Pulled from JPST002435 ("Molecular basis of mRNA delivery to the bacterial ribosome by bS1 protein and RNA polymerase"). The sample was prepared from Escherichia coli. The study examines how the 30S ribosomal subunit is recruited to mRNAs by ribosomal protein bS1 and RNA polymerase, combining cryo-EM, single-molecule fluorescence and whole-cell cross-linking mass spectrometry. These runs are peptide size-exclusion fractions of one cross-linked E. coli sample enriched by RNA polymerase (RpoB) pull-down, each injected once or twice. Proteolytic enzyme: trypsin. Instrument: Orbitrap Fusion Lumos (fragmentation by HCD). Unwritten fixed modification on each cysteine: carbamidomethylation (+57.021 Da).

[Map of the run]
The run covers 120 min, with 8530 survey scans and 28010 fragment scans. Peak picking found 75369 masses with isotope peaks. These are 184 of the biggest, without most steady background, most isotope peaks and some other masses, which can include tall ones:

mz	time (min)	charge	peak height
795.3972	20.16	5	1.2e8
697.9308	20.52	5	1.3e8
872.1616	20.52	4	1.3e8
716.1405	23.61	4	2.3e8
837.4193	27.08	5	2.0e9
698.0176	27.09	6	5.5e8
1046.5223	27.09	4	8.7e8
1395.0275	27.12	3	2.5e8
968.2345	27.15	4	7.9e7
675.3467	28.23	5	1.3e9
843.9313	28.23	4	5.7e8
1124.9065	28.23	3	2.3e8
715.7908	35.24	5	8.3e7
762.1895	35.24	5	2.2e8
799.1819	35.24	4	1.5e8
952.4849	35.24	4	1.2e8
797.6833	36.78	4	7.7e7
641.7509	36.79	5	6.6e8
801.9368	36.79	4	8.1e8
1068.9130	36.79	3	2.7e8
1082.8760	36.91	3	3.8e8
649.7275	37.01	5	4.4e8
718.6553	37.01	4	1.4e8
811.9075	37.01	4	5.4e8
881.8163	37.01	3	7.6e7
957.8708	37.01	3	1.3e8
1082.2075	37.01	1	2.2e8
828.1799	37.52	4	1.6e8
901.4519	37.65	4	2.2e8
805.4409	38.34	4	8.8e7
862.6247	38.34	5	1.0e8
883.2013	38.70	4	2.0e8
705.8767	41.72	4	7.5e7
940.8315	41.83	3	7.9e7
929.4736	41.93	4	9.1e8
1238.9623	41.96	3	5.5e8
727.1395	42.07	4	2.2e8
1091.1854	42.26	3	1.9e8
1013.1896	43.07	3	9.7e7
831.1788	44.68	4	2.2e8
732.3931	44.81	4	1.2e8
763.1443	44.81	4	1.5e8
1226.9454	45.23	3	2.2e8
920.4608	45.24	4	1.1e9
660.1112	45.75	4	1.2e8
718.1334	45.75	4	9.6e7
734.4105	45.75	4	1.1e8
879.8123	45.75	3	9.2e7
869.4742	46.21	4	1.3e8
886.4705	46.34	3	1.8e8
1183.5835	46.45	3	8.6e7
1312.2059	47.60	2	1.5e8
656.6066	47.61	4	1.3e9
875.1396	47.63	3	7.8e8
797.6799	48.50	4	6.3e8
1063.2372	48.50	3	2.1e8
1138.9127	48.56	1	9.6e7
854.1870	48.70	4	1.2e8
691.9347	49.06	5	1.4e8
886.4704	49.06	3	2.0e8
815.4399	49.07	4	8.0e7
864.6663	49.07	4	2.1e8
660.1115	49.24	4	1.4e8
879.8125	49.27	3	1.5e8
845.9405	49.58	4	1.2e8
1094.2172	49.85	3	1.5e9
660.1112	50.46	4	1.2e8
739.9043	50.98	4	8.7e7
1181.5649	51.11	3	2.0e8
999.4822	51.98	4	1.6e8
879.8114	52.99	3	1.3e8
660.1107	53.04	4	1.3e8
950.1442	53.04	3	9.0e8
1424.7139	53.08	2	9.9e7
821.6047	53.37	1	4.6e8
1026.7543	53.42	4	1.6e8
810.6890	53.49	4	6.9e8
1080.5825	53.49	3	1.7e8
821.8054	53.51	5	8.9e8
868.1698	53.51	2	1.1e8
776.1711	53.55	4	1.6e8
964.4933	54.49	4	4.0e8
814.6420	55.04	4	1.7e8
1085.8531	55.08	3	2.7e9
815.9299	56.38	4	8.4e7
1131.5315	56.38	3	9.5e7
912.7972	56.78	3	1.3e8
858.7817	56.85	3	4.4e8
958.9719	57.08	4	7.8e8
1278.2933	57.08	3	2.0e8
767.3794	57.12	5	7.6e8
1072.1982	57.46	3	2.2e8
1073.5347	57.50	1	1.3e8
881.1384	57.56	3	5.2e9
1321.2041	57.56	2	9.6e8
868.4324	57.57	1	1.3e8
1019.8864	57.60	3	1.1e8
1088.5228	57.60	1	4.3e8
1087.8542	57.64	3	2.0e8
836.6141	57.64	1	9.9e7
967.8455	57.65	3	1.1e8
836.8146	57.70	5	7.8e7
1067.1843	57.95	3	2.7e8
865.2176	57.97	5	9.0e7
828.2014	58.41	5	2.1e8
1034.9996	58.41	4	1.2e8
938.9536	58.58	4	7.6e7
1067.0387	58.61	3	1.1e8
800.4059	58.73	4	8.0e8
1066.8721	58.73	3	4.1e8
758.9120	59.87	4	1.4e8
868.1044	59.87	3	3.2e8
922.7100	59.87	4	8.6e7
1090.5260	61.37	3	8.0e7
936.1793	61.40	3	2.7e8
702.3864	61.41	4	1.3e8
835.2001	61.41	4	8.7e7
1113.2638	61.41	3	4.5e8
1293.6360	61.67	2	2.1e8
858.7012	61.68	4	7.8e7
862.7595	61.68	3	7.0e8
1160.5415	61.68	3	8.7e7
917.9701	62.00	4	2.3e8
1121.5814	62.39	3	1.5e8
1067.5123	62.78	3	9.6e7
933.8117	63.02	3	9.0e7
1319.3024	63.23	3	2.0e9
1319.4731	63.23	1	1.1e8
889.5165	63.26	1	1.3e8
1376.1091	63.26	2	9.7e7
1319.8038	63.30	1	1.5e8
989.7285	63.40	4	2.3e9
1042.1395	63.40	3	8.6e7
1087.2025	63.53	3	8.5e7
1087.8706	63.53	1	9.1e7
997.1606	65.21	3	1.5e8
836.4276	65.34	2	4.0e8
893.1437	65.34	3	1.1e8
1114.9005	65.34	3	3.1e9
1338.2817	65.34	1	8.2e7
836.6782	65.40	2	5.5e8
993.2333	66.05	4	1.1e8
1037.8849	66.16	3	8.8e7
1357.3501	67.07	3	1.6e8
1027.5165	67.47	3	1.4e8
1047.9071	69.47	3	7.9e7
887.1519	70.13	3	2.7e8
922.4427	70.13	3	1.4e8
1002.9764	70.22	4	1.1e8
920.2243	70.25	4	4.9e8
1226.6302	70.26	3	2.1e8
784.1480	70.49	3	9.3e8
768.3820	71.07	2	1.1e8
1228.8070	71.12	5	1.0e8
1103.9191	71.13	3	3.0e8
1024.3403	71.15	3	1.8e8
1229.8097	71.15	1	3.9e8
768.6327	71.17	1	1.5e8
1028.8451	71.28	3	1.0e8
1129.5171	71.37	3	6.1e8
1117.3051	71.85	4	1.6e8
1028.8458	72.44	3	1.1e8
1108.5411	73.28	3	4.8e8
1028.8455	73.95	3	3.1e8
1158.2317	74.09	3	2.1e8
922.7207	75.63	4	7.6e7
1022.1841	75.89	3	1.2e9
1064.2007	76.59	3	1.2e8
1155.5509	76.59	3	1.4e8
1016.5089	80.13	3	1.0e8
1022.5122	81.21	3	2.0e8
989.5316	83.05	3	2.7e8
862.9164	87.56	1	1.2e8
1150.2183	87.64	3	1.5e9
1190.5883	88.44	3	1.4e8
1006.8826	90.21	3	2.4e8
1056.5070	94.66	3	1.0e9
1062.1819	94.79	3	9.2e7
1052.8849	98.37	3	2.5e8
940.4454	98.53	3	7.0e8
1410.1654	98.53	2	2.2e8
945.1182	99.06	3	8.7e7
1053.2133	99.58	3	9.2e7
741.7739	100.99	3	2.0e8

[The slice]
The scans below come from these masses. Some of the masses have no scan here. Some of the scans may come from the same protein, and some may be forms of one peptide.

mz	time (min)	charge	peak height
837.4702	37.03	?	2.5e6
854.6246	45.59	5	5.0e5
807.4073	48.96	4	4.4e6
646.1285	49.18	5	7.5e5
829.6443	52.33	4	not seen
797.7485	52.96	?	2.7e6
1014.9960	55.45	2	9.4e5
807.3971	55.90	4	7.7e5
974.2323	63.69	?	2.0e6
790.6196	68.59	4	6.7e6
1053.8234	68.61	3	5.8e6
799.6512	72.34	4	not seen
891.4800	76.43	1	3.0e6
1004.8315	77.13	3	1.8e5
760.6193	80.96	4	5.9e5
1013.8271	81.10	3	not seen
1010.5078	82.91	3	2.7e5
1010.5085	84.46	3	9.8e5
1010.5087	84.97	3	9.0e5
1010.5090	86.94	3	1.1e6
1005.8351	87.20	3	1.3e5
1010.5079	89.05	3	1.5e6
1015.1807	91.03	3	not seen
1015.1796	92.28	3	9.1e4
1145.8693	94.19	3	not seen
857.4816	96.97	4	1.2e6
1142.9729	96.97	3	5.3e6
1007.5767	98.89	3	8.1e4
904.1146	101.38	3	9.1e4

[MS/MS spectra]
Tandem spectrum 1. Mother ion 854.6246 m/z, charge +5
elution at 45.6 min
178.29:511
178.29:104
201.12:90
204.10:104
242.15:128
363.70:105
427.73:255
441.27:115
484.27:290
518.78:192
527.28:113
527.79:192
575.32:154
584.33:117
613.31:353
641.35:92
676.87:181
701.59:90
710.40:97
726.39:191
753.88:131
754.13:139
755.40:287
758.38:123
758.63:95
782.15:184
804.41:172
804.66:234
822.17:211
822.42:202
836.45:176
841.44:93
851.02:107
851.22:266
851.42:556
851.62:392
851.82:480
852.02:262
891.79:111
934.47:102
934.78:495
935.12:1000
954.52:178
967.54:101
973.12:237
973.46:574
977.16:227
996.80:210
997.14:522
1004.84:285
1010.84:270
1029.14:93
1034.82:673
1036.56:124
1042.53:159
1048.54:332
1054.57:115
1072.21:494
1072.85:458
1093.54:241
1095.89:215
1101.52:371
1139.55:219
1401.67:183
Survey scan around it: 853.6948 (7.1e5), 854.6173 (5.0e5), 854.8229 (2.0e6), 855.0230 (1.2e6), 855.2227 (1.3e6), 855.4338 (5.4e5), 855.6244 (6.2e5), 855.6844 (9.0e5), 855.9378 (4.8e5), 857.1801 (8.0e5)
Best match: GRNEGVLQLSLNADPQFDEPPKESYCEQIIMDHLGLR
Probability correct: 0.90
Close rivals: none
Ions assigned: 935.12 (y23^3 M+1); 1034.82 (y26^3); 973.46 (y24^3 M+1); 851.42 (precursor-NH3^5 M+1); 997.14 (y25^3 M+1); 934.78 (y23^3); 851.82 (precursor-NH3^5 M+3); 851.62 (precursor-NH3^5 M+2); 1101.52 (y28^3); 613.31 (b6); 484.27 (b9^2); 851.22 (precursor-NH3^5); 427.73 (b8^2); 1093.54 (y18^2); 973.12 (y24^3); 1139.55 (b21^2); 996.80 (y25^3); 527.79 (b10^2); 518.78 (b10-H2O^2); 726.39 (b7); 1401.67 (y23^2); 676.87 (b13^2); 954.52 (y8); 575.32 (b11-H2O^2); 1036.56 (b10-H2O); 584.33 (b11^2); 1054.57 (b10); 851.02 (precursor-H2O^5); 363.70 (b7^2); 967.54 (b9); 710.40 (y6); 841.44 (y7); 641.35 (b12^2)

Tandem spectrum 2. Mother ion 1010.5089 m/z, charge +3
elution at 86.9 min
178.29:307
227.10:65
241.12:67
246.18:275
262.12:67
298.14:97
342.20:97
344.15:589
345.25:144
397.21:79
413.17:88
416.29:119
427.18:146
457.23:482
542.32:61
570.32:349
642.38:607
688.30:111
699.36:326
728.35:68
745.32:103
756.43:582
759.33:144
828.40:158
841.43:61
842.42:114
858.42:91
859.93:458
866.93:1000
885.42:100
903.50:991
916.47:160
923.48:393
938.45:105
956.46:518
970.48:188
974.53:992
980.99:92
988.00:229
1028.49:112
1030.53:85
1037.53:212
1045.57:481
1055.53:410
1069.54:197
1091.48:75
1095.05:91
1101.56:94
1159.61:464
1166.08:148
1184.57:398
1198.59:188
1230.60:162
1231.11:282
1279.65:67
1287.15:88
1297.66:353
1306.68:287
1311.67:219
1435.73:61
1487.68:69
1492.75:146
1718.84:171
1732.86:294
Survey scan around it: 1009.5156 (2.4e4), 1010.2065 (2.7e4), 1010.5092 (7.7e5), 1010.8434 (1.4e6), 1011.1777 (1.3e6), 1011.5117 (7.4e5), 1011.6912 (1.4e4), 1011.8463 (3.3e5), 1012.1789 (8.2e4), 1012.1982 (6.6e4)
Best match: DDLLLEEGAVELPE[+14.0157]GEFNAAFNPEAVVK
Probability correct: 0.50
Close rivals: DDLLLEEGAVE[+14.0157]LPEGEFNAAFNPEAVVK 0.40
The fragments leave the site open.
Ions assigned for the leading candidate: 866.93 (y16^2); 974.53 (y9); 903.50 (y8); 642.38 (y6); 344.15 (b3); 756.43 (y7); 956.46 (b9); 457.23 (b4); 1045.57 (y10); 1159.61 (y11); 1055.53 (b10); 1184.57 (b11); 923.48 (y17^2); 1297.66 (b12); 570.32 (b5); 699.36 (b6); 1732.86 (y16); 1306.68 (y12); 1231.11 (y23^2 M+1); 246.18 (y2); 988.00 (y18^2); 1037.53 (y19^2); 1230.60 (y23^2); 828.40 (b7); 1166.08 (y22^2); 427.18 (PE[+14.0157]GE internal); 1492.75 (y14); 345.25 (y3); 416.29 (y4); 688.30 (PE[+14.0157]GEFN internal); 938.45 (b9-H2O); 885.42 (b8); 298.14 (PE[+14.0157]G internal); 342.20 (DLL internal); 1101.56 (y21^2); 858.42 (y16-NH3^2); 1287.15 (y24^2); 397.21 (PEAV internal); 241.12 (PE[+14.0157] internal); 262.12 (FN internal); 1279.65 (b12-H2O); 227.10 (PE internal); 1435.73 (y13); 542.32 (a5)

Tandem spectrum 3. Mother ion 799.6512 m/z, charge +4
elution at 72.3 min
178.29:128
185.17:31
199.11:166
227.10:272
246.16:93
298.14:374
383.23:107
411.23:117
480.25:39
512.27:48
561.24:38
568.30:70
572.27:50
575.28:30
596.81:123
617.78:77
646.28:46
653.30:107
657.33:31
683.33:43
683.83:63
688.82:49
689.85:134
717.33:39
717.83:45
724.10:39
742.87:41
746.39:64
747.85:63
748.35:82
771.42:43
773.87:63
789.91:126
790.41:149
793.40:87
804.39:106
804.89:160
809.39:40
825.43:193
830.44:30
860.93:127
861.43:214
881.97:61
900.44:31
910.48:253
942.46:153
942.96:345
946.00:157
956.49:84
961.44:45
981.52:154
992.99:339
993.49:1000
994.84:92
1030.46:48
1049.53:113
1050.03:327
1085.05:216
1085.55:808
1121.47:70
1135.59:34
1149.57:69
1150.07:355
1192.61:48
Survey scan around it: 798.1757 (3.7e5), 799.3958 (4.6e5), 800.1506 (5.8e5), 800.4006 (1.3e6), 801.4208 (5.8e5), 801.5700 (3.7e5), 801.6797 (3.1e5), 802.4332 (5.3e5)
Best match: TAGSSGANPFACIAAGIASLWGPAHGGANEAALK
Probability correct: 0.90
Close rivals: none
Ions assigned: 910.48 (y19^2); 825.43 (y17^2); 946.00 (y20^2); 981.52 (y21^2); 790.41 (y16^2 M+1); 689.85 (y14^2); 789.91 (y16^2); 596.81 (y13^2); 568.30 (y12^2); 1121.47 (b12); 746.39 (y15^2); 881.97 (y18^2); 1192.61 (y13); 646.28 (b8); 961.44 (b11); 1135.59 (y12); 830.44 (y9)

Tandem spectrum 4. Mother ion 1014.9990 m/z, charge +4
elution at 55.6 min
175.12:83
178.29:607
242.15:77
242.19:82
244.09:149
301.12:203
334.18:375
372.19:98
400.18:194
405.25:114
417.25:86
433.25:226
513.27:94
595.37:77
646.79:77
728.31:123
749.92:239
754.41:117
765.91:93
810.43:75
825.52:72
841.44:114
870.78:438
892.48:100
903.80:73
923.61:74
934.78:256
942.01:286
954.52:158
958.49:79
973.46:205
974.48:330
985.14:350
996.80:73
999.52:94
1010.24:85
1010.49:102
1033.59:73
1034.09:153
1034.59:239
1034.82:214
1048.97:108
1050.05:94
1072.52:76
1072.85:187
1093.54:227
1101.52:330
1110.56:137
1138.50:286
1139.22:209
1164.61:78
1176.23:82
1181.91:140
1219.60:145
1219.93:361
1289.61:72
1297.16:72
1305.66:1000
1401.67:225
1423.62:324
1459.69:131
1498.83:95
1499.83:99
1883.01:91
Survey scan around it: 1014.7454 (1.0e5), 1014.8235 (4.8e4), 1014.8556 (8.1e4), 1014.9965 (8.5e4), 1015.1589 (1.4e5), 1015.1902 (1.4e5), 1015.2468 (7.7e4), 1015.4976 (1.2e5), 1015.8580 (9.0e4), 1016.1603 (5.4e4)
Best match: NEGVLQLSLNADPQFDEPPKESYCEQIIMDHLGLR at M+1
Probability correct: 0.85
Close rivals: none
Ions assigned: 1219.93 (y31^3 M+1); 1101.52 (y28^3); 934.78 (y23^3); 1093.54 (y18^2); 1401.67 (y23^2); 1034.82 (y26^3); 1139.22 (y29^3); 301.12 (b3); 400.18 (b4); 1072.85 (y27^3 M+1); 954.52 (b9); 244.09 (b2); 1219.60 (y31^3); 1181.91 (y30^3); 754.41 (b7); 841.44 (b8); 1010.49 (precursor-NH3^4); 372.19 (a4); 513.27 (b5); 1010.24 (precursor-H2O^4); 175.12 (y1); 595.37 (y5); 1072.52 (y27^3); 996.80 (y25^3)

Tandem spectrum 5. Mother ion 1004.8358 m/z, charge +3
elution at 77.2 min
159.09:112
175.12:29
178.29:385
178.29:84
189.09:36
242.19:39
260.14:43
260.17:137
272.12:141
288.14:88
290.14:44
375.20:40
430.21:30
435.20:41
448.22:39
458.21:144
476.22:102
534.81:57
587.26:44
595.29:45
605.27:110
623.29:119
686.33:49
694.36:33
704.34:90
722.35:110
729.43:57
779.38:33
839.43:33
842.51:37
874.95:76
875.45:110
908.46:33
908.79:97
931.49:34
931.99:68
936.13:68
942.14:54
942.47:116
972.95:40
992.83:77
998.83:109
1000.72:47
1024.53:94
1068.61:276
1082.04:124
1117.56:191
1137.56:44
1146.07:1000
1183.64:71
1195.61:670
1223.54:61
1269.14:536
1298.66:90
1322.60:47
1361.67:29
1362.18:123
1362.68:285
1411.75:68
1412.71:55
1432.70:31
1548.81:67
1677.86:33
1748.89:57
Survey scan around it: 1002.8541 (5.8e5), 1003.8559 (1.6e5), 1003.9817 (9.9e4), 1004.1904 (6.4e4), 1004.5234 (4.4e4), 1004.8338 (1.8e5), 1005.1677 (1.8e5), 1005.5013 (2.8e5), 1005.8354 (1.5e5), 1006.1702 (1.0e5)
Best match: not identified

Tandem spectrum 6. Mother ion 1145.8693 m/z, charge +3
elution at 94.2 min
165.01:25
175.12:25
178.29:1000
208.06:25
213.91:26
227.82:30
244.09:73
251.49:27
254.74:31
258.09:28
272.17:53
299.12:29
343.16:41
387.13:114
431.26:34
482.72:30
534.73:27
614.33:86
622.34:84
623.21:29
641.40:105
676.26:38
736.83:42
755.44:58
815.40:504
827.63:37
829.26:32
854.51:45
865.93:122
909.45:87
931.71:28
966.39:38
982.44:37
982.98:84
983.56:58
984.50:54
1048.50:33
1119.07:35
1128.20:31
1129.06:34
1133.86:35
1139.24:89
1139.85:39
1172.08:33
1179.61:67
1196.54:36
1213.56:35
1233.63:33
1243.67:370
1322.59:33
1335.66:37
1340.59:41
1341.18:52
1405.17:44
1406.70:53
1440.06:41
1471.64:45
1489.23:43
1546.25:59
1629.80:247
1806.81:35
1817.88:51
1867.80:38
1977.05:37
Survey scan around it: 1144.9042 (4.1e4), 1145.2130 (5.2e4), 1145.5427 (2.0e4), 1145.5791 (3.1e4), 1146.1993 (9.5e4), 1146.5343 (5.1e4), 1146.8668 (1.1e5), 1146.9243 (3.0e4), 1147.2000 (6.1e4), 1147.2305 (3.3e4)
Best match: NDLSYAGNFLNMMFSTPCEPYEVNPILE[+14.0157]R
Probability correct: 0.85
Close rivals: none
Ions assigned: 815.40 (y13^2); 1243.67 (y10); 1629.80 (y13); 865.93 (y14^2); 387.13 (PCE internal); 641.40 (y5); 909.45 (y15^2); 622.34 (y10^2); 982.98 (y16^2); 983.56 (y8); 755.44 (y6); 1817.88 (y15); 1471.64 (b13); 854.51 (y7); 343.16 (b3); 1340.59 (b12); 982.44 (b9); 431.26 (y3); 1048.50 (y17^2); 1322.59 (b12-H2O); 258.09 (PC internal); 175.12 (y1)

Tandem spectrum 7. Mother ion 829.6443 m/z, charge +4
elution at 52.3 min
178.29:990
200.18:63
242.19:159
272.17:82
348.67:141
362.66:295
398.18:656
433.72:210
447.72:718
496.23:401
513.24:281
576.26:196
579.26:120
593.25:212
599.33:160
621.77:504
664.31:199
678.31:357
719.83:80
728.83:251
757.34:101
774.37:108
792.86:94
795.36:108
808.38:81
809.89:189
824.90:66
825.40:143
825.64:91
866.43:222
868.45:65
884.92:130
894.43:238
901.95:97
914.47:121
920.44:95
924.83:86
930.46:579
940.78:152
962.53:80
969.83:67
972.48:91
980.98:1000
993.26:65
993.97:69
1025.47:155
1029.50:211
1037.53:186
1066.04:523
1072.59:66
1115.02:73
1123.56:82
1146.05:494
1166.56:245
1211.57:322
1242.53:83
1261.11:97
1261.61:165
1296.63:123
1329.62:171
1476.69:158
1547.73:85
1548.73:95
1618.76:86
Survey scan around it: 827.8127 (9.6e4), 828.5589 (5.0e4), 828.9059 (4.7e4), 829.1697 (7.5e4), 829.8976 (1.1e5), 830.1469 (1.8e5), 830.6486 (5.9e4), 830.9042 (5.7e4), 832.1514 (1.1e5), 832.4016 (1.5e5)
Best match: RDSHPMAVMCGITGALAAFYHDSLDVNNPR
Probability correct: 0.99
Close rivals: none
Ions assigned: 980.98 (y18^2); 447.72 (b8^2); 398.18 (b7^2); 930.46 (y17^2); 1066.04 (y20^2); 621.77 (b11^2); 1146.05 (y21^2); 496.23 (b4); 678.31 (b12^2); 1211.57 (y22^2); 362.66 (b6^2); 513.24 (b9^2); 728.83 (b13^2); 1166.56 (y10); 894.43 (b8); 866.43 (y15^2); 593.25 (b10^2); 1029.50 (y9); 576.26 (b5-NH3); 809.89 (y14^2); 1037.53 (y19^2); 1329.62 (y11); 1261.61 (y23^2 M+1); 599.33 (y5); 1476.69 (y12); 1025.47 (b9); 940.78 (y26^3); 825.40 (precursor-NH3^4); 884.92 (b17^2); 1296.63 (y24^2); 914.47 (y8); 795.36 (b7); 774.37 (y13^2); 757.34 (b14^2); 1261.11 (y23^2); 901.95 (y16^2); 1548.73 (y13 M+1); 920.44 (b18^2); 792.86 (b15^2); 825.64 (precursor-NH3^4 M+1); 1618.76 (y14); 1547.73 (y13); 1242.53 (b11); 272.17 (y2); 719.83 (b13-H2O^2); 993.97 (b19^2)

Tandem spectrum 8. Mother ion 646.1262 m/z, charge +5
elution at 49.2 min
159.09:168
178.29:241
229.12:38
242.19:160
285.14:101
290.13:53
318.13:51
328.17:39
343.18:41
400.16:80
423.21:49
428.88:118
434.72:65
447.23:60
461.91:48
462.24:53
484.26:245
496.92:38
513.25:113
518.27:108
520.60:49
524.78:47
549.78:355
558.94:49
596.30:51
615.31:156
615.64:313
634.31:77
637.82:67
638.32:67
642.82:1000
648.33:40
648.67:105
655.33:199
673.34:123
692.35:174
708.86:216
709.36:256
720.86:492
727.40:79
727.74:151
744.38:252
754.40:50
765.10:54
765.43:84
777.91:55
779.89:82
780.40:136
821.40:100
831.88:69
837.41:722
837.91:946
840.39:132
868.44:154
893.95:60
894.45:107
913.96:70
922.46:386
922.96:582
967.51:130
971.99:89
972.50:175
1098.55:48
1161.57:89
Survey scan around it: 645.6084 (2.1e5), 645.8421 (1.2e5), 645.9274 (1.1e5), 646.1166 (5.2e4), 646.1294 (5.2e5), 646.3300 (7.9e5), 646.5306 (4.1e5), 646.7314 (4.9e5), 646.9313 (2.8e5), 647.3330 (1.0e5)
Best match: FHDIPNTAAHAVAAAADLGVWMVNVHASGGAR
Probability correct: 0.99
Close rivals: none
Ions assigned: 642.82 (y12^2); 837.91 (b17^2 M+1); 837.41 (b17^2); 922.96 (b19^2 M+1); 720.86 (y14^2); 922.46 (b19^2); 549.78 (y11^2); 615.64 (b19^3 M+1); 709.36 (b14^2 M+1); 744.38 (b15^2); 484.26 (y10^2); 708.86 (b14^2); 655.33 (y7); 972.50 (b20^2 M+1); 692.35 (y13^2); 159.09 (immonium W); 615.31 (b19^3); 868.44 (y9); 780.40 (b16^2 M+1); 967.51 (y10); 673.34 (b13^2); 428.88 (y12^3); 513.25 (b4); 518.27 (y6); 894.45 (b18^2 M+1); 285.14 (b2); 971.99 (b20^2); 779.89 (b16^2); 400.16 (b3); 634.31 (y12-NH3^2); 638.32 (b12^2 M+1); 637.82 (b12^2); 434.72 (y9^2); 447.23 (y5); 893.95 (b18^2); 290.13 (WM-CO internal); 462.24 (y13^3 M+1); 318.13 (WM internal); 596.30 (b18^3); 754.40 (y8); 461.91 (y13^3); 1098.55 (y11); 343.18 (y4-NH3); 648.33 (b20^3); 328.17 (y7^2); 229.12 (DI internal)

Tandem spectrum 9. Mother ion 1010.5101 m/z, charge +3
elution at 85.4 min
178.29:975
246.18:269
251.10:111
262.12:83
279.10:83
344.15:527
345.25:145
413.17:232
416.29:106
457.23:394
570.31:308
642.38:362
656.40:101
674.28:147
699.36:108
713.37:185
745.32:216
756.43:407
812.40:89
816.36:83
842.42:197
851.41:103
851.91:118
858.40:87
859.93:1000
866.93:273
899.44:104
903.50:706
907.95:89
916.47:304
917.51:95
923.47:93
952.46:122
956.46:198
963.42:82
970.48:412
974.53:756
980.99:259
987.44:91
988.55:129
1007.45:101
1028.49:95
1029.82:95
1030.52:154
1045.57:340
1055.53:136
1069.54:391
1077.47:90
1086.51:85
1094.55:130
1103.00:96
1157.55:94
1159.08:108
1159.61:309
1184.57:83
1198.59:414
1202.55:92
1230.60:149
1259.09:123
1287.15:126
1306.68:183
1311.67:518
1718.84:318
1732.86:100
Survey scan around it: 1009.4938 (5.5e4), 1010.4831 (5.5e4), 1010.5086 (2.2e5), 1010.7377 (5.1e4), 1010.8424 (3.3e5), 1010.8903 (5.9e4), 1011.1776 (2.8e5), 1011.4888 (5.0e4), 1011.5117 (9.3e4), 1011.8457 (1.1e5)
Best match: DDLLLE[+14.0157]EGAVELPEGEFNAAFNPEAVVK
Probability correct: 0.75
Close rivals: DDLLLEE[+14.0157]GAVELPEGEFNAAFNPEAVVK 0.10
The fragments leave the site open.
Ions assigned for the leading candidate: 859.93 (y16^2); 974.53 (y9); 903.50 (y8); 344.15 (b3); 1311.67 (b12); 1198.59 (b11); 970.48 (b9); 756.43 (y7); 457.23 (b4); 1069.54 (b10); 642.38 (y6); 1045.57 (y10); 1718.84 (y16); 1159.61 (y11); 570.31 (b5); 916.47 (y17^2); 246.18 (y2); 980.99 (y18^2); 413.17 (PEGE internal); 842.42 (b7); 713.37 (b6); 1306.68 (y12); 1030.52 (y19^2); 1230.60 (y23^2); 674.28 (PEGEFN internal); 345.25 (y3); 1094.55 (y21^2); 1287.15 (y24^2); 952.46 (b9-H2O); 851.91 (y16-NH3^2 M+1); 1159.08 (y22^2); 416.29 (y4); 899.44 (b8); 851.41 (y16-NH3^2); 907.95 (y17-NH3^2); 262.12 (FN internal)

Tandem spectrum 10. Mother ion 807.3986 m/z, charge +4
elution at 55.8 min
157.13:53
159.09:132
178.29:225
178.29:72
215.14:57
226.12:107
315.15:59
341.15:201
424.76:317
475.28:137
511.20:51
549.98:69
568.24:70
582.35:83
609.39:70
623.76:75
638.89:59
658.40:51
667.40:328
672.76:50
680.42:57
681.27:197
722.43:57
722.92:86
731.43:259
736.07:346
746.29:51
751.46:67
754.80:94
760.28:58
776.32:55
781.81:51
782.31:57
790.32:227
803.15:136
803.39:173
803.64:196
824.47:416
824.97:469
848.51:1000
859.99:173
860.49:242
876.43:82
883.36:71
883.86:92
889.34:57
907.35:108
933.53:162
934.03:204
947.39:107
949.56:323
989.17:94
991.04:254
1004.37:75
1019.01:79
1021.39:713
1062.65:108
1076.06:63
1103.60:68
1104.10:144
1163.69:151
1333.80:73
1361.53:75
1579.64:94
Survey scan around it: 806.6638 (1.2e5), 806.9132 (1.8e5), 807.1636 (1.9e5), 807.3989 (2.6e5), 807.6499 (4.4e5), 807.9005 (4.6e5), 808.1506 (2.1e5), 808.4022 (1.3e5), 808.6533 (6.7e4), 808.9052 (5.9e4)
Best match: MDMHSGTFNPQDFAWQGLTLTPAAAIHIR
Probability correct: 0.99
Close rivals: none
Ions assigned: 848.51 (y8); 1021.39 (b9); 824.97 (y15^2 M+1); 824.47 (y15^2); 736.07 (y20^3); 667.40 (y13^2); 949.56 (y9); 424.76 (y8^2); 731.43 (y14^2); 991.04 (y18^2); 860.49 (y16^2 M+1); 790.32 (b14^2); 934.03 (y17^2 M+1); 341.15 (PQD internal); 681.27 (b12^2); 803.64 (precursor-NH3^4 M+2); 859.99 (y16^2); 803.39 (precursor-NH3^4 M+1); 933.53 (y17^2); 1163.69 (y11); 1104.10 (y20^2 M+1); 475.28 (y9^2); 803.15 (precursor-NH3^4); 159.09 (immonium W); 1062.65 (y10); 907.35 (b8); 226.12 (PQ internal); 947.39 (b16^2); 754.80 (b13^2); 1579.64 (b14); 883.86 (b15^2 M+1); 722.92 (y14-NH3^2); 582.35 (y11^2); 1361.53 (b12); 623.76 (b11^2); 1004.37 (b9-NH3); 1333.80 (y13); 883.36 (b15^2); 609.39 (y5); 549.98 (y15^3); 1103.60 (y20^2); 751.46 (y7); 638.89 (y12^2); 315.15 (WQ internal); 760.28 (b7); 782.31 (b14-NH3^2 M+1); 889.34 (b8-H2O); 680.42 (y6); 215.14 (LT internal); 722.43 (y14-H2O^2); 746.29 (b13-NH3^2); 511.20 (b9^2); 781.81 (b14-NH3^2); 658.40 (y13-H2O^2); 672.76 (b12-NH3^2)

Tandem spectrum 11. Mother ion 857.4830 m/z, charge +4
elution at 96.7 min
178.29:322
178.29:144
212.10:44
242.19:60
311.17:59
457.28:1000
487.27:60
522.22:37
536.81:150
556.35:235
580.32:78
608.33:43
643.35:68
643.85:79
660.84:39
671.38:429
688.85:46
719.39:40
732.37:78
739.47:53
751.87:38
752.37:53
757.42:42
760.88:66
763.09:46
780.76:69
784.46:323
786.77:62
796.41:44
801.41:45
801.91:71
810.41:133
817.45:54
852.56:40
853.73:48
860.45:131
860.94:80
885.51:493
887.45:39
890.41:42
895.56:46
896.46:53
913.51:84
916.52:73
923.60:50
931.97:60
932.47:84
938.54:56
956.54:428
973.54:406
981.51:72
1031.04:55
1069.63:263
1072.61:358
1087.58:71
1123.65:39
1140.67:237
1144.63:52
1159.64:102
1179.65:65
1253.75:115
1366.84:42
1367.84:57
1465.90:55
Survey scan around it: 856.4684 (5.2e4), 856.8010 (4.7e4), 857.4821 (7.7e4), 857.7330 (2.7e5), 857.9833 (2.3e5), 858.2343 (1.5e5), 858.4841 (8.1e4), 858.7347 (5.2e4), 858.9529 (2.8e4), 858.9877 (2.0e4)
Best match: GVSYDKPIIVSCGSGVTAAVVLLALATLDVPNVK
Probability correct: 0.99
Close rivals: none
Ions assigned: 457.28 (y4); 885.51 (y8); 671.38 (y6); 956.54 (y9); 973.54 (b9); 1072.61 (b10); 784.46 (y7); 1069.63 (y10); 1140.67 (y11); 556.35 (y5); 536.81 (b10^2); 810.41 (b16^2); 860.45 (b8); 1253.75 (y12); 1159.64 (b11); 932.47 (b19^2 M+1); 860.94 (b17^2); 732.37 (b14^2); 580.32 (b11^2); 981.51 (b20^2); 801.91 (b16-H2O^2 M+1); 1087.58 (b22^2); 760.88 (b15^2); 1179.65 (b24^2); 931.97 (b19^2); 487.27 (b9^2); 311.17 (VPN internal); 1367.84 (y13 M+1); 938.54 (y9-H2O); 1465.90 (y14); 1031.04 (b21^2); 896.46 (b18^2); 752.37 (b15-H2O^2 M+1); 688.85 (b13^2); 801.41 (b16-H2O^2); 212.10 (PN internal); 1366.84 (y13); 887.45 (b18-H2O^2); 751.87 (b15-H2O^2); 522.22 (b5)

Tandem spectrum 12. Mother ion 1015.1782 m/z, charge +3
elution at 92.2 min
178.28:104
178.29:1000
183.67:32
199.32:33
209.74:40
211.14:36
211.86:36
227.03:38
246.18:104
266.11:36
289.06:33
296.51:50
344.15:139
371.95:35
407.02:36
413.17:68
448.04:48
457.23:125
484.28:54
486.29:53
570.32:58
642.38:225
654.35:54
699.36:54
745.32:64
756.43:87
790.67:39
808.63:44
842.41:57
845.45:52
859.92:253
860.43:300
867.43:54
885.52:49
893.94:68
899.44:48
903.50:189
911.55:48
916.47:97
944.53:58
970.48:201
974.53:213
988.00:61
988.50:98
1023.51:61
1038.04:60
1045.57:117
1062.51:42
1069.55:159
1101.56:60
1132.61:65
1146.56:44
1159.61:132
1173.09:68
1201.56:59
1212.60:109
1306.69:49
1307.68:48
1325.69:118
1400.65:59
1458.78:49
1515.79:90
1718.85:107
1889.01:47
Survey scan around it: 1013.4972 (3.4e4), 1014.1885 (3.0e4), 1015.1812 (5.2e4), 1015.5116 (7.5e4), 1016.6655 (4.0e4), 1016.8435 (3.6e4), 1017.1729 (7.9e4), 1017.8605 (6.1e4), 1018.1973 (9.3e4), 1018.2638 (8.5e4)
Best match: DDLLLEE[+14.0157]GAVE[+14.0157]LPEGEFNAAFNPEAVVK
Probability correct: 0.90
Close rivals: none
Ions assigned: 860.43 (y16^2 M+1); 859.92 (y16^2); 642.38 (y6); 974.53 (y9); 970.48 (b9); 903.50 (y8); 1069.55 (b10); 344.15 (b3); 1159.61 (y11); 457.23 (b4); 1325.69 (b12); 1045.57 (y10); 1212.60 (b11); 1718.85 (y16); 246.18 (y2); 988.50 (y18^2 M+1); 916.47 (y17^2); 756.43 (y7); 1173.09 (y22^2); 413.17 (PEGE internal); 988.00 (y18^2); 1101.56 (y21^2); 570.32 (b5); 842.41 (b7); 699.36 (b6); 1306.69 (y12); 899.44 (b8); 1307.68 (b12-H2O); 211.14 (LP internal)

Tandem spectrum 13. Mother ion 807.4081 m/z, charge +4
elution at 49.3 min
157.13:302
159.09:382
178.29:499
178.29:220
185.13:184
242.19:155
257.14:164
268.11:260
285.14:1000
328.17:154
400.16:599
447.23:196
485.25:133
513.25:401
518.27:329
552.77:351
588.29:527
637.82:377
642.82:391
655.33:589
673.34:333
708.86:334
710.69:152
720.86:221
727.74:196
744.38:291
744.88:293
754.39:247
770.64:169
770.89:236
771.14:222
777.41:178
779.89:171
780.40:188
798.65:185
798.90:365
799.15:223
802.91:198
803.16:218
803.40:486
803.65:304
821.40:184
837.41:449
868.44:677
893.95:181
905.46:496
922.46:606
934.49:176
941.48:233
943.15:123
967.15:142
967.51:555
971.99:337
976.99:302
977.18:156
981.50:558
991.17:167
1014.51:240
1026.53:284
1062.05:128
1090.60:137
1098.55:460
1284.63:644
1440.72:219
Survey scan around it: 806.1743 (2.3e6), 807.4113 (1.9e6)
Same neutral mass as scan 8, at another charge and at about the same time. Shared peaks include that scan's y7, y7^2, y8, y9, y10, y11, y12^2 and y14^2.
Best match: FHDIPNTAAHAVAAAADLGVWMVNVHASGGAR
Probability correct: 0.99
Close rivals: none
Ions assigned: 285.14 (b2); 868.44 (y9); 1284.63 (y12); 922.46 (b19^2); 400.16 (b3); 655.33 (y7); 981.50 (y30^3); 967.51 (y10); 588.29 (b11^2); 905.46 (y28^3); 803.40 (precursor-NH3^4 M+1); 1098.55 (y11); 837.41 (b17^2); 513.25 (b4); 642.82 (y12^2); 159.09 (immonium W); 637.82 (b12^2); 552.77 (b10^2); 971.99 (b20^2); 708.86 (b14^2); 673.34 (b13^2); 518.27 (y6); 803.65 (precursor-NH3^4 M+2); 976.99 (y20^2); 744.88 (b15^2 M+1); 744.38 (b15^2); 1026.53 (y21^2); 754.39 (y8); 770.89 (b16-H2O^2); 941.48 (y19^2); 720.86 (y14^2); 1440.72 (y14); 803.16 (precursor-NH3^4); 802.91 (precursor-H2O^4); 447.23 (y5); 780.40 (b16^2 M+1); 893.95 (b18^2); 777.41 (y15^2); 779.89 (b16^2); 770.64 (y31^4); 257.14 (a2); 328.17 (y7^2); 485.25 (a4); 1062.05 (y22^2); 943.15 (y29^3)

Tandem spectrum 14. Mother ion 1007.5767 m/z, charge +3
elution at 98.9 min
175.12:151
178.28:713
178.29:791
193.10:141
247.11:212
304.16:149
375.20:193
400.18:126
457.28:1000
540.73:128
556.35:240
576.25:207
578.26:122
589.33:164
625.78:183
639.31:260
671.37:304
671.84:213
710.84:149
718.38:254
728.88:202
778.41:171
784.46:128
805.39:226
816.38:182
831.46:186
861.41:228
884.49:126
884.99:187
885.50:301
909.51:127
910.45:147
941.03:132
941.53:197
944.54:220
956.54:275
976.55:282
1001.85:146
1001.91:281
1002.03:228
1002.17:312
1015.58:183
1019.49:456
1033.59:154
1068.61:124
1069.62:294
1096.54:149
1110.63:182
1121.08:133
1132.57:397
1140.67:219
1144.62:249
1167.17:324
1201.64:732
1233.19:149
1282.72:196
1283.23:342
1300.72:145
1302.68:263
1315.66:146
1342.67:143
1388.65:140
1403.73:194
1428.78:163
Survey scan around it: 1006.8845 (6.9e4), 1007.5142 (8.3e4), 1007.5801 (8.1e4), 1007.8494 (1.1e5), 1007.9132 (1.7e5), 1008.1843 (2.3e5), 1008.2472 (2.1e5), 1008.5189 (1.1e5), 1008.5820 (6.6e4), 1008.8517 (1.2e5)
Relative to scan 11, the neutral mass is about 406.19 Da lighter. The peaks in common include that scan's y4, y5, y6, y7, y8, y9, y10 and y11. Moved by the same mass, divided by the ion's charge: that scan's b19^2 to 728.88 (b15^2 here), b20^2 to 778.41 (b16^2 here), b22^2 to 884.49 (b18^2 here), b24^2 to 976.55 (b20^2 here).
Best match: DKPIIVSCGSGVTAAVVLLALATLDVPNVK
Probability correct: 0.90
Close rivals: none
Ions assigned: 457.28 (y4); 1283.23 (b26^2 M+1); 1167.17 (b24-NH3^2); 671.37 (y6); 885.50 (y8); 1069.62 (y10); 976.55 (b20^2); 1001.91 (precursor-NH3^3); 956.54 (y9); 556.35 (y5); 1140.67 (y11); 728.88 (b15^2); 941.53 (b19^2 M+1); 1282.72 (b26^2); 884.99 (b18^2 M+1); 1110.63 (b23-NH3^2); 778.41 (b16^2); 1233.19 (b25^2); 941.03 (b19^2); 784.46 (y7); 884.49 (b18^2); 1068.61 (b22^2)

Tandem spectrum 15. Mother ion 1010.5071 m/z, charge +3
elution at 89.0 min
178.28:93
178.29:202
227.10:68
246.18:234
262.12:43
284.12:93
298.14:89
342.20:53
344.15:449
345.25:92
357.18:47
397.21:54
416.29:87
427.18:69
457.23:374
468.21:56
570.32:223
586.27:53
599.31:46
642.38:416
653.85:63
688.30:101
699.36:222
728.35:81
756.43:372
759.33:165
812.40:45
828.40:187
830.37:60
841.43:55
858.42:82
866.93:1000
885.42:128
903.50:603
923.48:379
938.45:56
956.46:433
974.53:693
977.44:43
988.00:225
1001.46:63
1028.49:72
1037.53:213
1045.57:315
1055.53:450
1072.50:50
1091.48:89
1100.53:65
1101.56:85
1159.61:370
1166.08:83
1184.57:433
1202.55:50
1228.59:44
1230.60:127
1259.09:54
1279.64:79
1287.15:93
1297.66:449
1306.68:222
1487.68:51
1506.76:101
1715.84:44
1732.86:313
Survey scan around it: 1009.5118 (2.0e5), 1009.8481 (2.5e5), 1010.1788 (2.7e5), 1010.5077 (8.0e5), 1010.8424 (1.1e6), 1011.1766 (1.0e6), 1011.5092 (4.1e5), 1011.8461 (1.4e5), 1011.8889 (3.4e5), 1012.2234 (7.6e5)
Compared with scan 12, the neutral mass is about 14.01 Da lighter. Shared peaks include scan 12's y7, y8, y9, y10, y11, y12, y18^2 and y21^2. Shifted by that mass, divided by the ion's charge: that scan's b7 to 828.40, b8 to 885.42, b9 to 956.46, b10 to 1055.53, y22^2 to 1166.08.
Best match: DDLLLEEGAVELPEGE[+14.0157]FNAAFNPEAVVK
Probability correct: 0.75
Close rivals: DDLLLEEGAVELPE[+14.0157]GEFNAAFNPEAVVK 0.10
The fragments leave the site open.
Ions assigned for the leading candidate: 866.93 (y16^2); 974.53 (y9); 903.50 (y8); 1055.53 (b10); 344.15 (b3); 1297.66 (b12); 1184.57 (b11); 956.46 (b9); 642.38 (y6); 923.48 (y17^2); 457.23 (b4); 756.43 (y7); 1159.61 (y11); 1045.57 (y10); 1732.86 (y16); 246.18 (y2); 988.00 (y18^2); 570.32 (b5); 1306.68 (y12); 699.36 (b6); 1037.53 (y19^2); 828.40 (b7); 885.42 (b8); 1230.60 (y23^2); 688.30 (PEGE[+14.0157]FN internal); 1506.76 (y14); 284.12 (PEG internal); 1287.15 (y24^2); 345.25 (y3); 298.14 (PEA internal); 416.29 (y4); 1101.56 (y21^2); 1166.08 (y22^2); 858.42 (y16-NH3^2); 1279.64 (b12-H2O); 427.18 (PEGE[+14.0157] internal); 227.10 (PE internal); 653.85 (y12^2); 938.45 (b9-H2O); 397.21 (LPEG internal); 342.20 (DLL internal); 357.18 (EGAV internal); 1715.84 (y16-NH3); 262.12 (FN internal)

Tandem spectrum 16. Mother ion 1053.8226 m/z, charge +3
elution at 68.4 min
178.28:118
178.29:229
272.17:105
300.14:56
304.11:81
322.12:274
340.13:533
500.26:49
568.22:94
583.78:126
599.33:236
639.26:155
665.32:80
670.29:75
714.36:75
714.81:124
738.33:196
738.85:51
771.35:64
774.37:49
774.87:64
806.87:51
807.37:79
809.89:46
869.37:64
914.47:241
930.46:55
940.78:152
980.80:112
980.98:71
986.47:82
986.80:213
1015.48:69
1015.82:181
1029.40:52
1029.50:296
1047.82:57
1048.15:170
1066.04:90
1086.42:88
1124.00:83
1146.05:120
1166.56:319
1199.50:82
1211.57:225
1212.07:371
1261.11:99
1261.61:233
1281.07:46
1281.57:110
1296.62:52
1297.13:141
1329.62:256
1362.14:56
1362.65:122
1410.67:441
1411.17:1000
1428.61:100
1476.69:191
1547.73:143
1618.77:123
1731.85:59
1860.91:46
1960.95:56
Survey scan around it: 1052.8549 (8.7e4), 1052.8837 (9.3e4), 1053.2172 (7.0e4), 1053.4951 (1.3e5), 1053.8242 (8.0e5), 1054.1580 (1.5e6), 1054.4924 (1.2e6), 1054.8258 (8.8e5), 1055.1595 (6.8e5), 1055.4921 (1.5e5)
Relative to scan 7, this peptide measures about 156.10 Da lighter. Shared peaks include scan 7's y17^2, y18^2, y20^2, y21^2, y22^2, y23^2, y24^2 and y26^3. Shifted by that mass: scan 7's b4 to 340.13 (b3 here), b7 to 639.26 (b6 here), b8 to 738.33 (b7 here), b9 to 869.37 (b8 here), b11 to 1086.42 (b10 here).
Best match: DSHPMAVMCGITGALAAFYHDSLDVNNPR
Probability correct: 0.99
Close rivals: none
Ions assigned: 1411.17 (y26^2 M+1); 340.13 (b3); 1410.67 (y26^2); 1212.07 (y22^2 M+1); 1166.56 (y10); 1029.50 (y9); 322.12 (b3-H2O); 1329.62 (y11); 914.47 (y8); 599.33 (y5); 1261.61 (y23^2 M+1); 1211.57 (y22^2); 986.80 (y27^3 M+1); 738.33 (b7); 1476.69 (y12); 1015.82 (y28^3 M+1); 1048.15 (precursor-NH3^3); 639.26 (b6); 940.78 (y26^3); 1547.73 (y13); 1297.13 (y24^2 M+1); 583.78 (y10^2); 714.81 (b14^2); 1618.77 (y14); 1362.65 (y25^2 M+1); 1146.05 (y21^2); 1281.57 (b24^2 M+1); 272.17 (y2); 1428.61 (b14); 1261.11 (y23^2); 568.22 (b5); 1066.04 (y20^2); 1086.42 (b10); 1199.50 (b11); 986.47 (y27^3); 665.32 (y11^2); 807.37 (b16^2 M+1); 670.29 (b13-H2O^2); 714.36 (y6); 980.98 (y18^2); 1015.48 (y28^3); 771.35 (b15^2); 869.37 (b8); 774.87 (y13^2 M+1); 1731.85 (y15); 1047.82 (precursor-H2O^3); 1960.95 (y18); 300.14 (PMA internal); 1362.14 (y25^2); 930.46 (y17^2); 1296.62 (y24^2); 1029.40 (b9); 806.87 (b16^2); 738.85 (y12^2); 774.37 (y13^2); 500.26 (y4); 1281.07 (b24^2); 809.89 (y14^2)

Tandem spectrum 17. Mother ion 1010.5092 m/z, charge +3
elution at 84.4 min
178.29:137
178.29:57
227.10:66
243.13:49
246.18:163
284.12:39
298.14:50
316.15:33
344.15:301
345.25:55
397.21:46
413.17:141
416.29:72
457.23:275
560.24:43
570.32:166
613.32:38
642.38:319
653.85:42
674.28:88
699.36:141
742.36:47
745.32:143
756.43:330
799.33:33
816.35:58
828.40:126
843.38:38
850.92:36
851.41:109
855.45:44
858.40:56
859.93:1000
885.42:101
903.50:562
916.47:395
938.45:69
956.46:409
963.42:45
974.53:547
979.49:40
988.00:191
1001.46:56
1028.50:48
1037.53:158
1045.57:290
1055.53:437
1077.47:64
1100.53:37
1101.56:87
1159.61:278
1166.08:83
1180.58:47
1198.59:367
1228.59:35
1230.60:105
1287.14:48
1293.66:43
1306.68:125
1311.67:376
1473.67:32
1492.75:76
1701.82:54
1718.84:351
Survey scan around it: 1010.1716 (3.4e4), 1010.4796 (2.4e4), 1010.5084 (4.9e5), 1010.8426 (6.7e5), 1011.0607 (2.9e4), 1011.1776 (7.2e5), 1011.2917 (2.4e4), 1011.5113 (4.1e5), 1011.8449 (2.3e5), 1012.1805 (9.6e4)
Against scan 12, this peptide measures about 14.01 Da lighter. Shared peaks include scan 12's y10, y11, y12, y16, y16^2, y17^2, y18^2 and y21^2. Moved by the same mass: scan 12's b7 to 828.40, b8 to 885.42, b9 to 956.46, b10 to 1055.53, b11 to 1198.59.
Best match: DDLLLEEGAVE[+14.0157]LPEGEFNAAFNPEAVVK
Probability correct: 0.90
Close rivals: none
Ions assigned: 859.93 (y16^2); 903.50 (y8); 974.53 (y9); 1055.53 (b10); 956.46 (b9); 916.47 (y17^2); 1311.67 (b12); 1198.59 (b11); 1718.84 (y16); 756.43 (y7); 642.38 (y6); 344.15 (b3); 1045.57 (y10); 1159.61 (y11); 457.23 (b4); 988.00 (y18^2); 570.32 (b5); 246.18 (y2); 1037.53 (y19^2); 413.17 (PEGE internal); 699.36 (b6); 828.40 (b7); 1306.68 (y12); 851.41 (y16-NH3^2); 1230.60 (y23^2); 885.42 (b8); 674.28 (PEGEFN internal); 1101.56 (y21^2); 1166.08 (y22^2); 1492.75 (y14); 416.29 (y4); 938.45 (b9-H2O); 227.10 (PE internal); 345.25 (y3); 1701.82 (y16-NH3); 298.14 (PEA internal); 243.13 (LE internal); 1287.14 (y24^2); 1180.58 (b11-H2O); 397.21 (LPEG internal); 560.24 (PEGEF internal); 1293.66 (b12-H2O); 653.85 (y12^2); 979.49 (y18-NH3^2); 284.12 (PEG internal); 850.92 (y16-H2O^2); 316.15 (a3)

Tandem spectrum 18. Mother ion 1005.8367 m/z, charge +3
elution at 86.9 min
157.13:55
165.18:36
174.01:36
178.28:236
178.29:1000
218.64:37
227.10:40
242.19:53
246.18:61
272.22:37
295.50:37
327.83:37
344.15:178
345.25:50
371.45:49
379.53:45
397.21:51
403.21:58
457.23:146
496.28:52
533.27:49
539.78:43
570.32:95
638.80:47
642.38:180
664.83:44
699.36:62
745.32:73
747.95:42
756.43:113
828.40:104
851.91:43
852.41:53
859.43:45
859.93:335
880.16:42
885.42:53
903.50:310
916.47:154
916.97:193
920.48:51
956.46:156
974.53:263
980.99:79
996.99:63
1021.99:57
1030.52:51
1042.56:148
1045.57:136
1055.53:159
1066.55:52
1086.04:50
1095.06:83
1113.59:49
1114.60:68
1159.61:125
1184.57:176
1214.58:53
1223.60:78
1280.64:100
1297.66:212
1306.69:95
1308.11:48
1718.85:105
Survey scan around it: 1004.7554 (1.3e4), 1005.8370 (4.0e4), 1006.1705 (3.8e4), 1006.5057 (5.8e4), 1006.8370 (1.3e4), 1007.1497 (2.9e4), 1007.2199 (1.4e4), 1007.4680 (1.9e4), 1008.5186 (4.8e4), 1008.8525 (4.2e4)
Compared with scan 17, the neutral mass is about 14.02 Da lighter. Shared peaks include that scan's y8, y9, y10, y11, y12, y16, y16^2 and y17^2. Shifted by that mass, divided by the ion's charge: scan 17's b11 to 1184.57, b12 to 1297.66, y18^2 to 980.99, y19^2 to 1030.52, y23^2 to 1223.60.
Best match: DDLLLEEGAVELPEGEFNAAFNPEAVVK
Probability correct: 0.99
Close rivals: none
Ions assigned: 859.93 (y16^2); 903.50 (y8); 974.53 (y9); 1297.66 (b12); 916.97 (y17^2 M+1); 642.38 (y6); 344.15 (b3); 1184.57 (b11); 1055.53 (b10); 956.46 (b9); 916.47 (y17^2); 457.23 (b4); 1045.57 (y10); 1159.61 (y11); 756.43 (y7); 1718.85 (y16); 828.40 (b7); 570.32 (b5); 1306.69 (y12); 980.99 (y18^2); 1223.60 (y23^2); 699.36 (b6); 246.18 (y2); 885.42 (b8); 496.28 (PEAVV internal); 397.21 (LPEG internal); 1030.52 (y19^2); 345.25 (y3); 1086.04 (y21-NH3^2); 227.10 (PE internal)

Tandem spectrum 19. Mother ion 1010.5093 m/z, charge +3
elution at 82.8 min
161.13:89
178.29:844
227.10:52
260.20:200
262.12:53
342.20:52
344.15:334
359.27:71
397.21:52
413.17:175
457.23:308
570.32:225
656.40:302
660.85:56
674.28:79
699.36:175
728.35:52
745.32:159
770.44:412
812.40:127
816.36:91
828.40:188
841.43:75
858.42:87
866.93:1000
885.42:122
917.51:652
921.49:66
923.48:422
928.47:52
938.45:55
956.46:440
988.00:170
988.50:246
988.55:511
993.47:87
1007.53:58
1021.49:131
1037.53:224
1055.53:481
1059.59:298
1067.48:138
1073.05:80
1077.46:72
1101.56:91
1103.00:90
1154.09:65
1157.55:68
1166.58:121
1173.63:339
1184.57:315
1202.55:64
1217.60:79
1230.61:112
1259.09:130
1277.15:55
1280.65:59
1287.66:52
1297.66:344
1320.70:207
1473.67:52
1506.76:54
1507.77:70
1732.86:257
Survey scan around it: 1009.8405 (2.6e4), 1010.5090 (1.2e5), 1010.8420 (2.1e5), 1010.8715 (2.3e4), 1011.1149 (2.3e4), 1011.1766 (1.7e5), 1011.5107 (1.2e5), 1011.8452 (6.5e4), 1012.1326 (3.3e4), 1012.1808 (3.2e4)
Best match: unknown

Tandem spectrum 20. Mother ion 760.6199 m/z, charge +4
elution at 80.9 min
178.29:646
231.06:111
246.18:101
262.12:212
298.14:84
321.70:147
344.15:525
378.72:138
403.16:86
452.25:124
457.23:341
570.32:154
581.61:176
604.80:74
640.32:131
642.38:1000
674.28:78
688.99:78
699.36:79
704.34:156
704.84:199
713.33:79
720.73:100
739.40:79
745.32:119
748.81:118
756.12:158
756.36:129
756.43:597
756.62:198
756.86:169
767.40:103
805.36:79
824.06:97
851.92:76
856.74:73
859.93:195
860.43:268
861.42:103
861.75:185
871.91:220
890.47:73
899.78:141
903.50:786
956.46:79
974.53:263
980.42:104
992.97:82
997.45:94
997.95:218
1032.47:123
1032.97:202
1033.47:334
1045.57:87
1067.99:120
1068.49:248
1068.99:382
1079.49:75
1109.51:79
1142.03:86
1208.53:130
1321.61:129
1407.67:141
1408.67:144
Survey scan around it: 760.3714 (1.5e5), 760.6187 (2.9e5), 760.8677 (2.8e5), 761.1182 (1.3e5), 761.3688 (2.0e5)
Against scan 18, the neutral mass is about 23.96 Da heavier. Shared peaks include scan 18's b6, y2, y6, y7, y8, y9, y10 and y16^2. Moved by the same mass: scan 18's b9 to 980.42, b10 to 1079.49, b11 to 1208.53, b12 to 1321.61.
Best match: DDLLLEEGAVELPEGEFNAAFNPEAVVK plus an aluminium ion in place of three protons (+23.958 Da), site not determined
Probability correct: 0.90
Close rivals: none
Ions assigned: 642.38 (y6); 903.50 (y8); 756.43 (y7); 344.15 (b3); 457.23 (b4); 860.43 (y16^2 M+1); 974.53 (y9); 262.12 (FN internal); 756.62 (precursor-NH3^4 M+1); 859.93 (y16^2); 756.86 (precursor-NH3^4 M+2); 756.12 (precursor-H2O^4); 570.32 (b5); 321.70 (y6^2); 378.72 (y7^2); 1208.53 (b11); 756.36 (precursor-NH3^4); 1321.61 (b12); 452.25 (y8^2); 231.06 (b2); 980.42 (b9); 246.18 (y2); 1045.57 (y10); 298.14 (PEA internal); 699.36 (b6); 739.40 (y7-NH3); 674.28 (PEGEFN internal); 1079.49 (b10)

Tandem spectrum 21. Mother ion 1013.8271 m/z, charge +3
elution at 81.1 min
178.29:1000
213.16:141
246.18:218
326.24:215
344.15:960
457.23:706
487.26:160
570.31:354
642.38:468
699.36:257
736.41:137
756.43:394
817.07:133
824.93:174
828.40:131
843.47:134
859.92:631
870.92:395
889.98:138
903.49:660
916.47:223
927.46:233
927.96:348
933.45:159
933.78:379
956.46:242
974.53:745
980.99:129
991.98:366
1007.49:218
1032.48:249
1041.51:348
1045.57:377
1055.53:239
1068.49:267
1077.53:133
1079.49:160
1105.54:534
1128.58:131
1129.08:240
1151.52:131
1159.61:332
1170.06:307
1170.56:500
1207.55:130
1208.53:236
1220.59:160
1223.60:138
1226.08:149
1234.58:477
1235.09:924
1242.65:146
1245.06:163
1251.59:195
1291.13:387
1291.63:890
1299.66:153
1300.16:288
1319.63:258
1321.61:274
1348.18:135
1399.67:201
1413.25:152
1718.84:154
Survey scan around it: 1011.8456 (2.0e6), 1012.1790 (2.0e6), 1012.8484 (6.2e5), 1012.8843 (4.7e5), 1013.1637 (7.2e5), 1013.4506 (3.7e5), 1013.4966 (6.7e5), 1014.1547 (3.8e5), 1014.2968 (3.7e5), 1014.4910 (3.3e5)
Same neutral mass and time as scan 20, whose b12, y2, y6, y7, y8, y9, y10 and y16^2 are here too. So it is probably the same peptide, although on its own this scan gives no match.
Best match: no confident match

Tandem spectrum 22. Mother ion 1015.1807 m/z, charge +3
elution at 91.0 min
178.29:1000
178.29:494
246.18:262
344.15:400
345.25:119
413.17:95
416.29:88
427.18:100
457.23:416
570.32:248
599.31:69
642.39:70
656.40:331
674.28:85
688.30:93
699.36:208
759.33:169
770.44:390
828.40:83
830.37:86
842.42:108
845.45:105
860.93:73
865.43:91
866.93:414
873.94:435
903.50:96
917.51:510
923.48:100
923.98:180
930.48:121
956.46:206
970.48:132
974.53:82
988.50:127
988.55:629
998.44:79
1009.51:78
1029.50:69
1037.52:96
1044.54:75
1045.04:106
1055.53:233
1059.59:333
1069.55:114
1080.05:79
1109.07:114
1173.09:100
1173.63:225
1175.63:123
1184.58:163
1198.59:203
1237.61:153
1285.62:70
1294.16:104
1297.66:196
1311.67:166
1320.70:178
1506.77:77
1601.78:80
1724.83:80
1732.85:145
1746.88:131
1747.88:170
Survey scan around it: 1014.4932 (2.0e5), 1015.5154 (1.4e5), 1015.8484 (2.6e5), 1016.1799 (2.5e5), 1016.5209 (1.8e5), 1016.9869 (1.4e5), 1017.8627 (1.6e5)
Best match: DDLLLEEGAVELPE[+14.0157]GEFNAAFNPE[+14.0157]AVVK
Probability correct: 0.45
Close rivals: DDLLLEEGAVE[+14.0157]LPEGEFNAAFNPE[+14.0157]AVVK 0.35; DDLLLEEGAVELPEGE[+14.0157]FNAAFNPE[+14.0157]AVVK 0.10
The fragments leave the site open.
Ions assigned for the leading candidate: 988.55 (y9); 917.51 (y8); 873.94 (y16^2); 457.23 (b4); 344.15 (b3); 770.44 (y7); 1059.59 (y10); 656.40 (y6); 246.18 (y2); 570.32 (b5); 1055.53 (b10); 1173.63 (y11); 699.36 (b6); 956.46 (b9); 1297.66 (b12); 1320.70 (y12); 1747.88 (y16 M+1); 1184.58 (b11); 1237.61 (y23^2); 1746.88 (y16); 930.48 (y17^2); 345.25 (y3); 1045.04 (y19^2 M+1); 1294.16 (y24^2); 427.18 (PE[+14.0157]GE internal); 1173.09 (y22^2); 1037.52 (b10-H2O); 688.30 (PE[+14.0157]GEFN internal); 865.43 (y16-NH3^2); 416.29 (y4); 828.40 (b7); 1080.05 (y20^2); 1009.51 (precursor-NH3^3); 1506.77 (y14); 1044.54 (y19^2)

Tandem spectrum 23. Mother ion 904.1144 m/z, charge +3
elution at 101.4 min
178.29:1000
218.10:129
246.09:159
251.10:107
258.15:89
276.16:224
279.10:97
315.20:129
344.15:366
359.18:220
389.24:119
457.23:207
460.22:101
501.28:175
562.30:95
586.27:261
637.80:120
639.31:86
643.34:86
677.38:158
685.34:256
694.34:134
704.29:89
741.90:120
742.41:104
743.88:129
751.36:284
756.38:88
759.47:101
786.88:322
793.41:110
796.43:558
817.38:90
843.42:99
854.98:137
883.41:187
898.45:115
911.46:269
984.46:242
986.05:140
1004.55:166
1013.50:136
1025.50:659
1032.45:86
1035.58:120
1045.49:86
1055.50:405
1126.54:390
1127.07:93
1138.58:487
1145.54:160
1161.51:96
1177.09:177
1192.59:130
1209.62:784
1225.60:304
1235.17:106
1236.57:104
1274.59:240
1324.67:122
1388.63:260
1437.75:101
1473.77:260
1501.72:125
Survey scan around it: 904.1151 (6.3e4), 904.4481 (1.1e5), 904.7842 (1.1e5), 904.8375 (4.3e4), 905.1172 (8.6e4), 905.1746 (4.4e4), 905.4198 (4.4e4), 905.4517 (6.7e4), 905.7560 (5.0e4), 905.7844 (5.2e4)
Best match: DDLLEVAM[+15.9949]ELENIALNDPYFIEK
Probability correct: 0.99
Close rivals: none
Ions assigned: 1209.62 (y10); 1025.50 (y8); 796.43 (y6); 1138.58 (y9); 344.15 (b3); 911.46 (y7); 586.27 (b5); 1388.63 (b12); 685.34 (b6); 1274.59 (b11); 276.16 (y2); 457.23 (b4); 1145.54 (b10); 1013.50 (y17^2); 1192.59 (y10-NH3); 1501.72 (b13); 389.24 (y3); 898.45 (precursor-NH3^3); 258.15 (y2-H2O); 756.38 (b7); 1032.45 (b9)

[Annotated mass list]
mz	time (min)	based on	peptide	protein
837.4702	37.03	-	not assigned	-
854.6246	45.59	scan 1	GRNEGVLQLSLNADPQFDEPPKESYCEQIIMDHLGLR	yhgF
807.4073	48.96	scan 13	FHDIPNTAAHAVAAAADLGVWMVNVHASGGAR	pyrF
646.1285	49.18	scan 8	FHDIPNTAAHAVAAAADLGVWMVNVHASGGAR	pyrF
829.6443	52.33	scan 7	RDSHPMAVMCGITGALAAFYHDSLDVNNPR	gltA
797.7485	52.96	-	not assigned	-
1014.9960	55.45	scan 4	NEGVLQLSLNADPQFDEPPKESYCEQIIMDHLGLR at M+1	yhgF
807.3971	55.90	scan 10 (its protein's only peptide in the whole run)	MDMHSGTFNPQDFAWQGLTLTPAAAIHIR	sufA (rests on one peptide)
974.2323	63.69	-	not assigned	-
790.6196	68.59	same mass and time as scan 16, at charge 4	DSHPMAVMCGITGALAAFYHDSLDVNNPR	gltA
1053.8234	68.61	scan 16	DSHPMAVMCGITGALAAFYHDSLDVNNPR	gltA
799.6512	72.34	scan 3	TAGSSGANPFACIAAGIASLWGPAHGGANEAALK	gltA
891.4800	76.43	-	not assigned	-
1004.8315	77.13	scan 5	not assigned	-
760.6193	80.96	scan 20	DDLLLEEGAVELPEGEFNAAFNPEAVVK, carrying an aluminium ion in place of three protons (+23.958 Da) at an undetermined site	sseA
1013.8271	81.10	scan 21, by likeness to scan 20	DDLLLEEGAVELPEGEFNAAFNPEAVVK with an aluminium ion in place of three protons (+23.958 Da) (unlocalised)	sseA
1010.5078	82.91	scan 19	not assigned	-
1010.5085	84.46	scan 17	DDLLLEEGAVE[+14.0157]LPEGEFNAAFNPEAVVK	sseA
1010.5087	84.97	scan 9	DDLLLE[+14.0157]EGAVELPEGEFNAAFNPEAVVK (site uncertain)	sseA
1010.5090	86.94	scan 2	DDLLLEEGAVELPE[+14.0157]GEFNAAFNPEAVVK (site uncertain)	sseA
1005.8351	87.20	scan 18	DDLLLEEGAVELPEGEFNAAFNPEAVVK	sseA
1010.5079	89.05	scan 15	DDLLLEEGAVELPEGE[+14.0157]FNAAFNPEAVVK (site uncertain)	sseA
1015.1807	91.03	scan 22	DDLLLEEGAVELPE[+14.0157]GEFNAAFNPE[+14.0157]AVVK (site uncertain)	sseA
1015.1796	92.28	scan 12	DDLLLEE[+14.0157]GAVE[+14.0157]LPEGEFNAAFNPEAVVK	sseA
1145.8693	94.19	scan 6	NDLSYAGNFLNMMFSTPCEPYEVNPILE[+14.0157]R	gltA
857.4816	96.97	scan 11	GVSYDKPIIVSCGSGVTAAVVLLALATLDVPNVK	sseA
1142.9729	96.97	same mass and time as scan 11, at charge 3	GVSYDKPIIVSCGSGVTAAVVLLALATLDVPNVK	sseA
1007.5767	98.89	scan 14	DKPIIVSCGSGVTAAVVLLALATLDVPNVK	sseA
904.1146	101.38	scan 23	DDLLEVAM[+15.9949]ELENIALNDPYFIEK	gltA

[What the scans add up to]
- Scans 1 and 4: 2 peptides of Protein YhgF (yhgF, P46837). These scans cover residues 229-265 of its 773 residues.
- Scans 2, 9, 11, 12, 14, 15, 17, 18, 20 and 22: 3 peptides of 3-mercaptopyruvate sulfurtransferase (sseA, P58388). These scans cover residues 129-156 and 227-260 of its 281 residues.
- Scans 3, 6, 7, 16 and 23: 5 peptides of Citrate synthase (gltA, P0ABH7). These scans cover residues 127-156, 190-218, 241-274 and 334-356 of its 427 residues.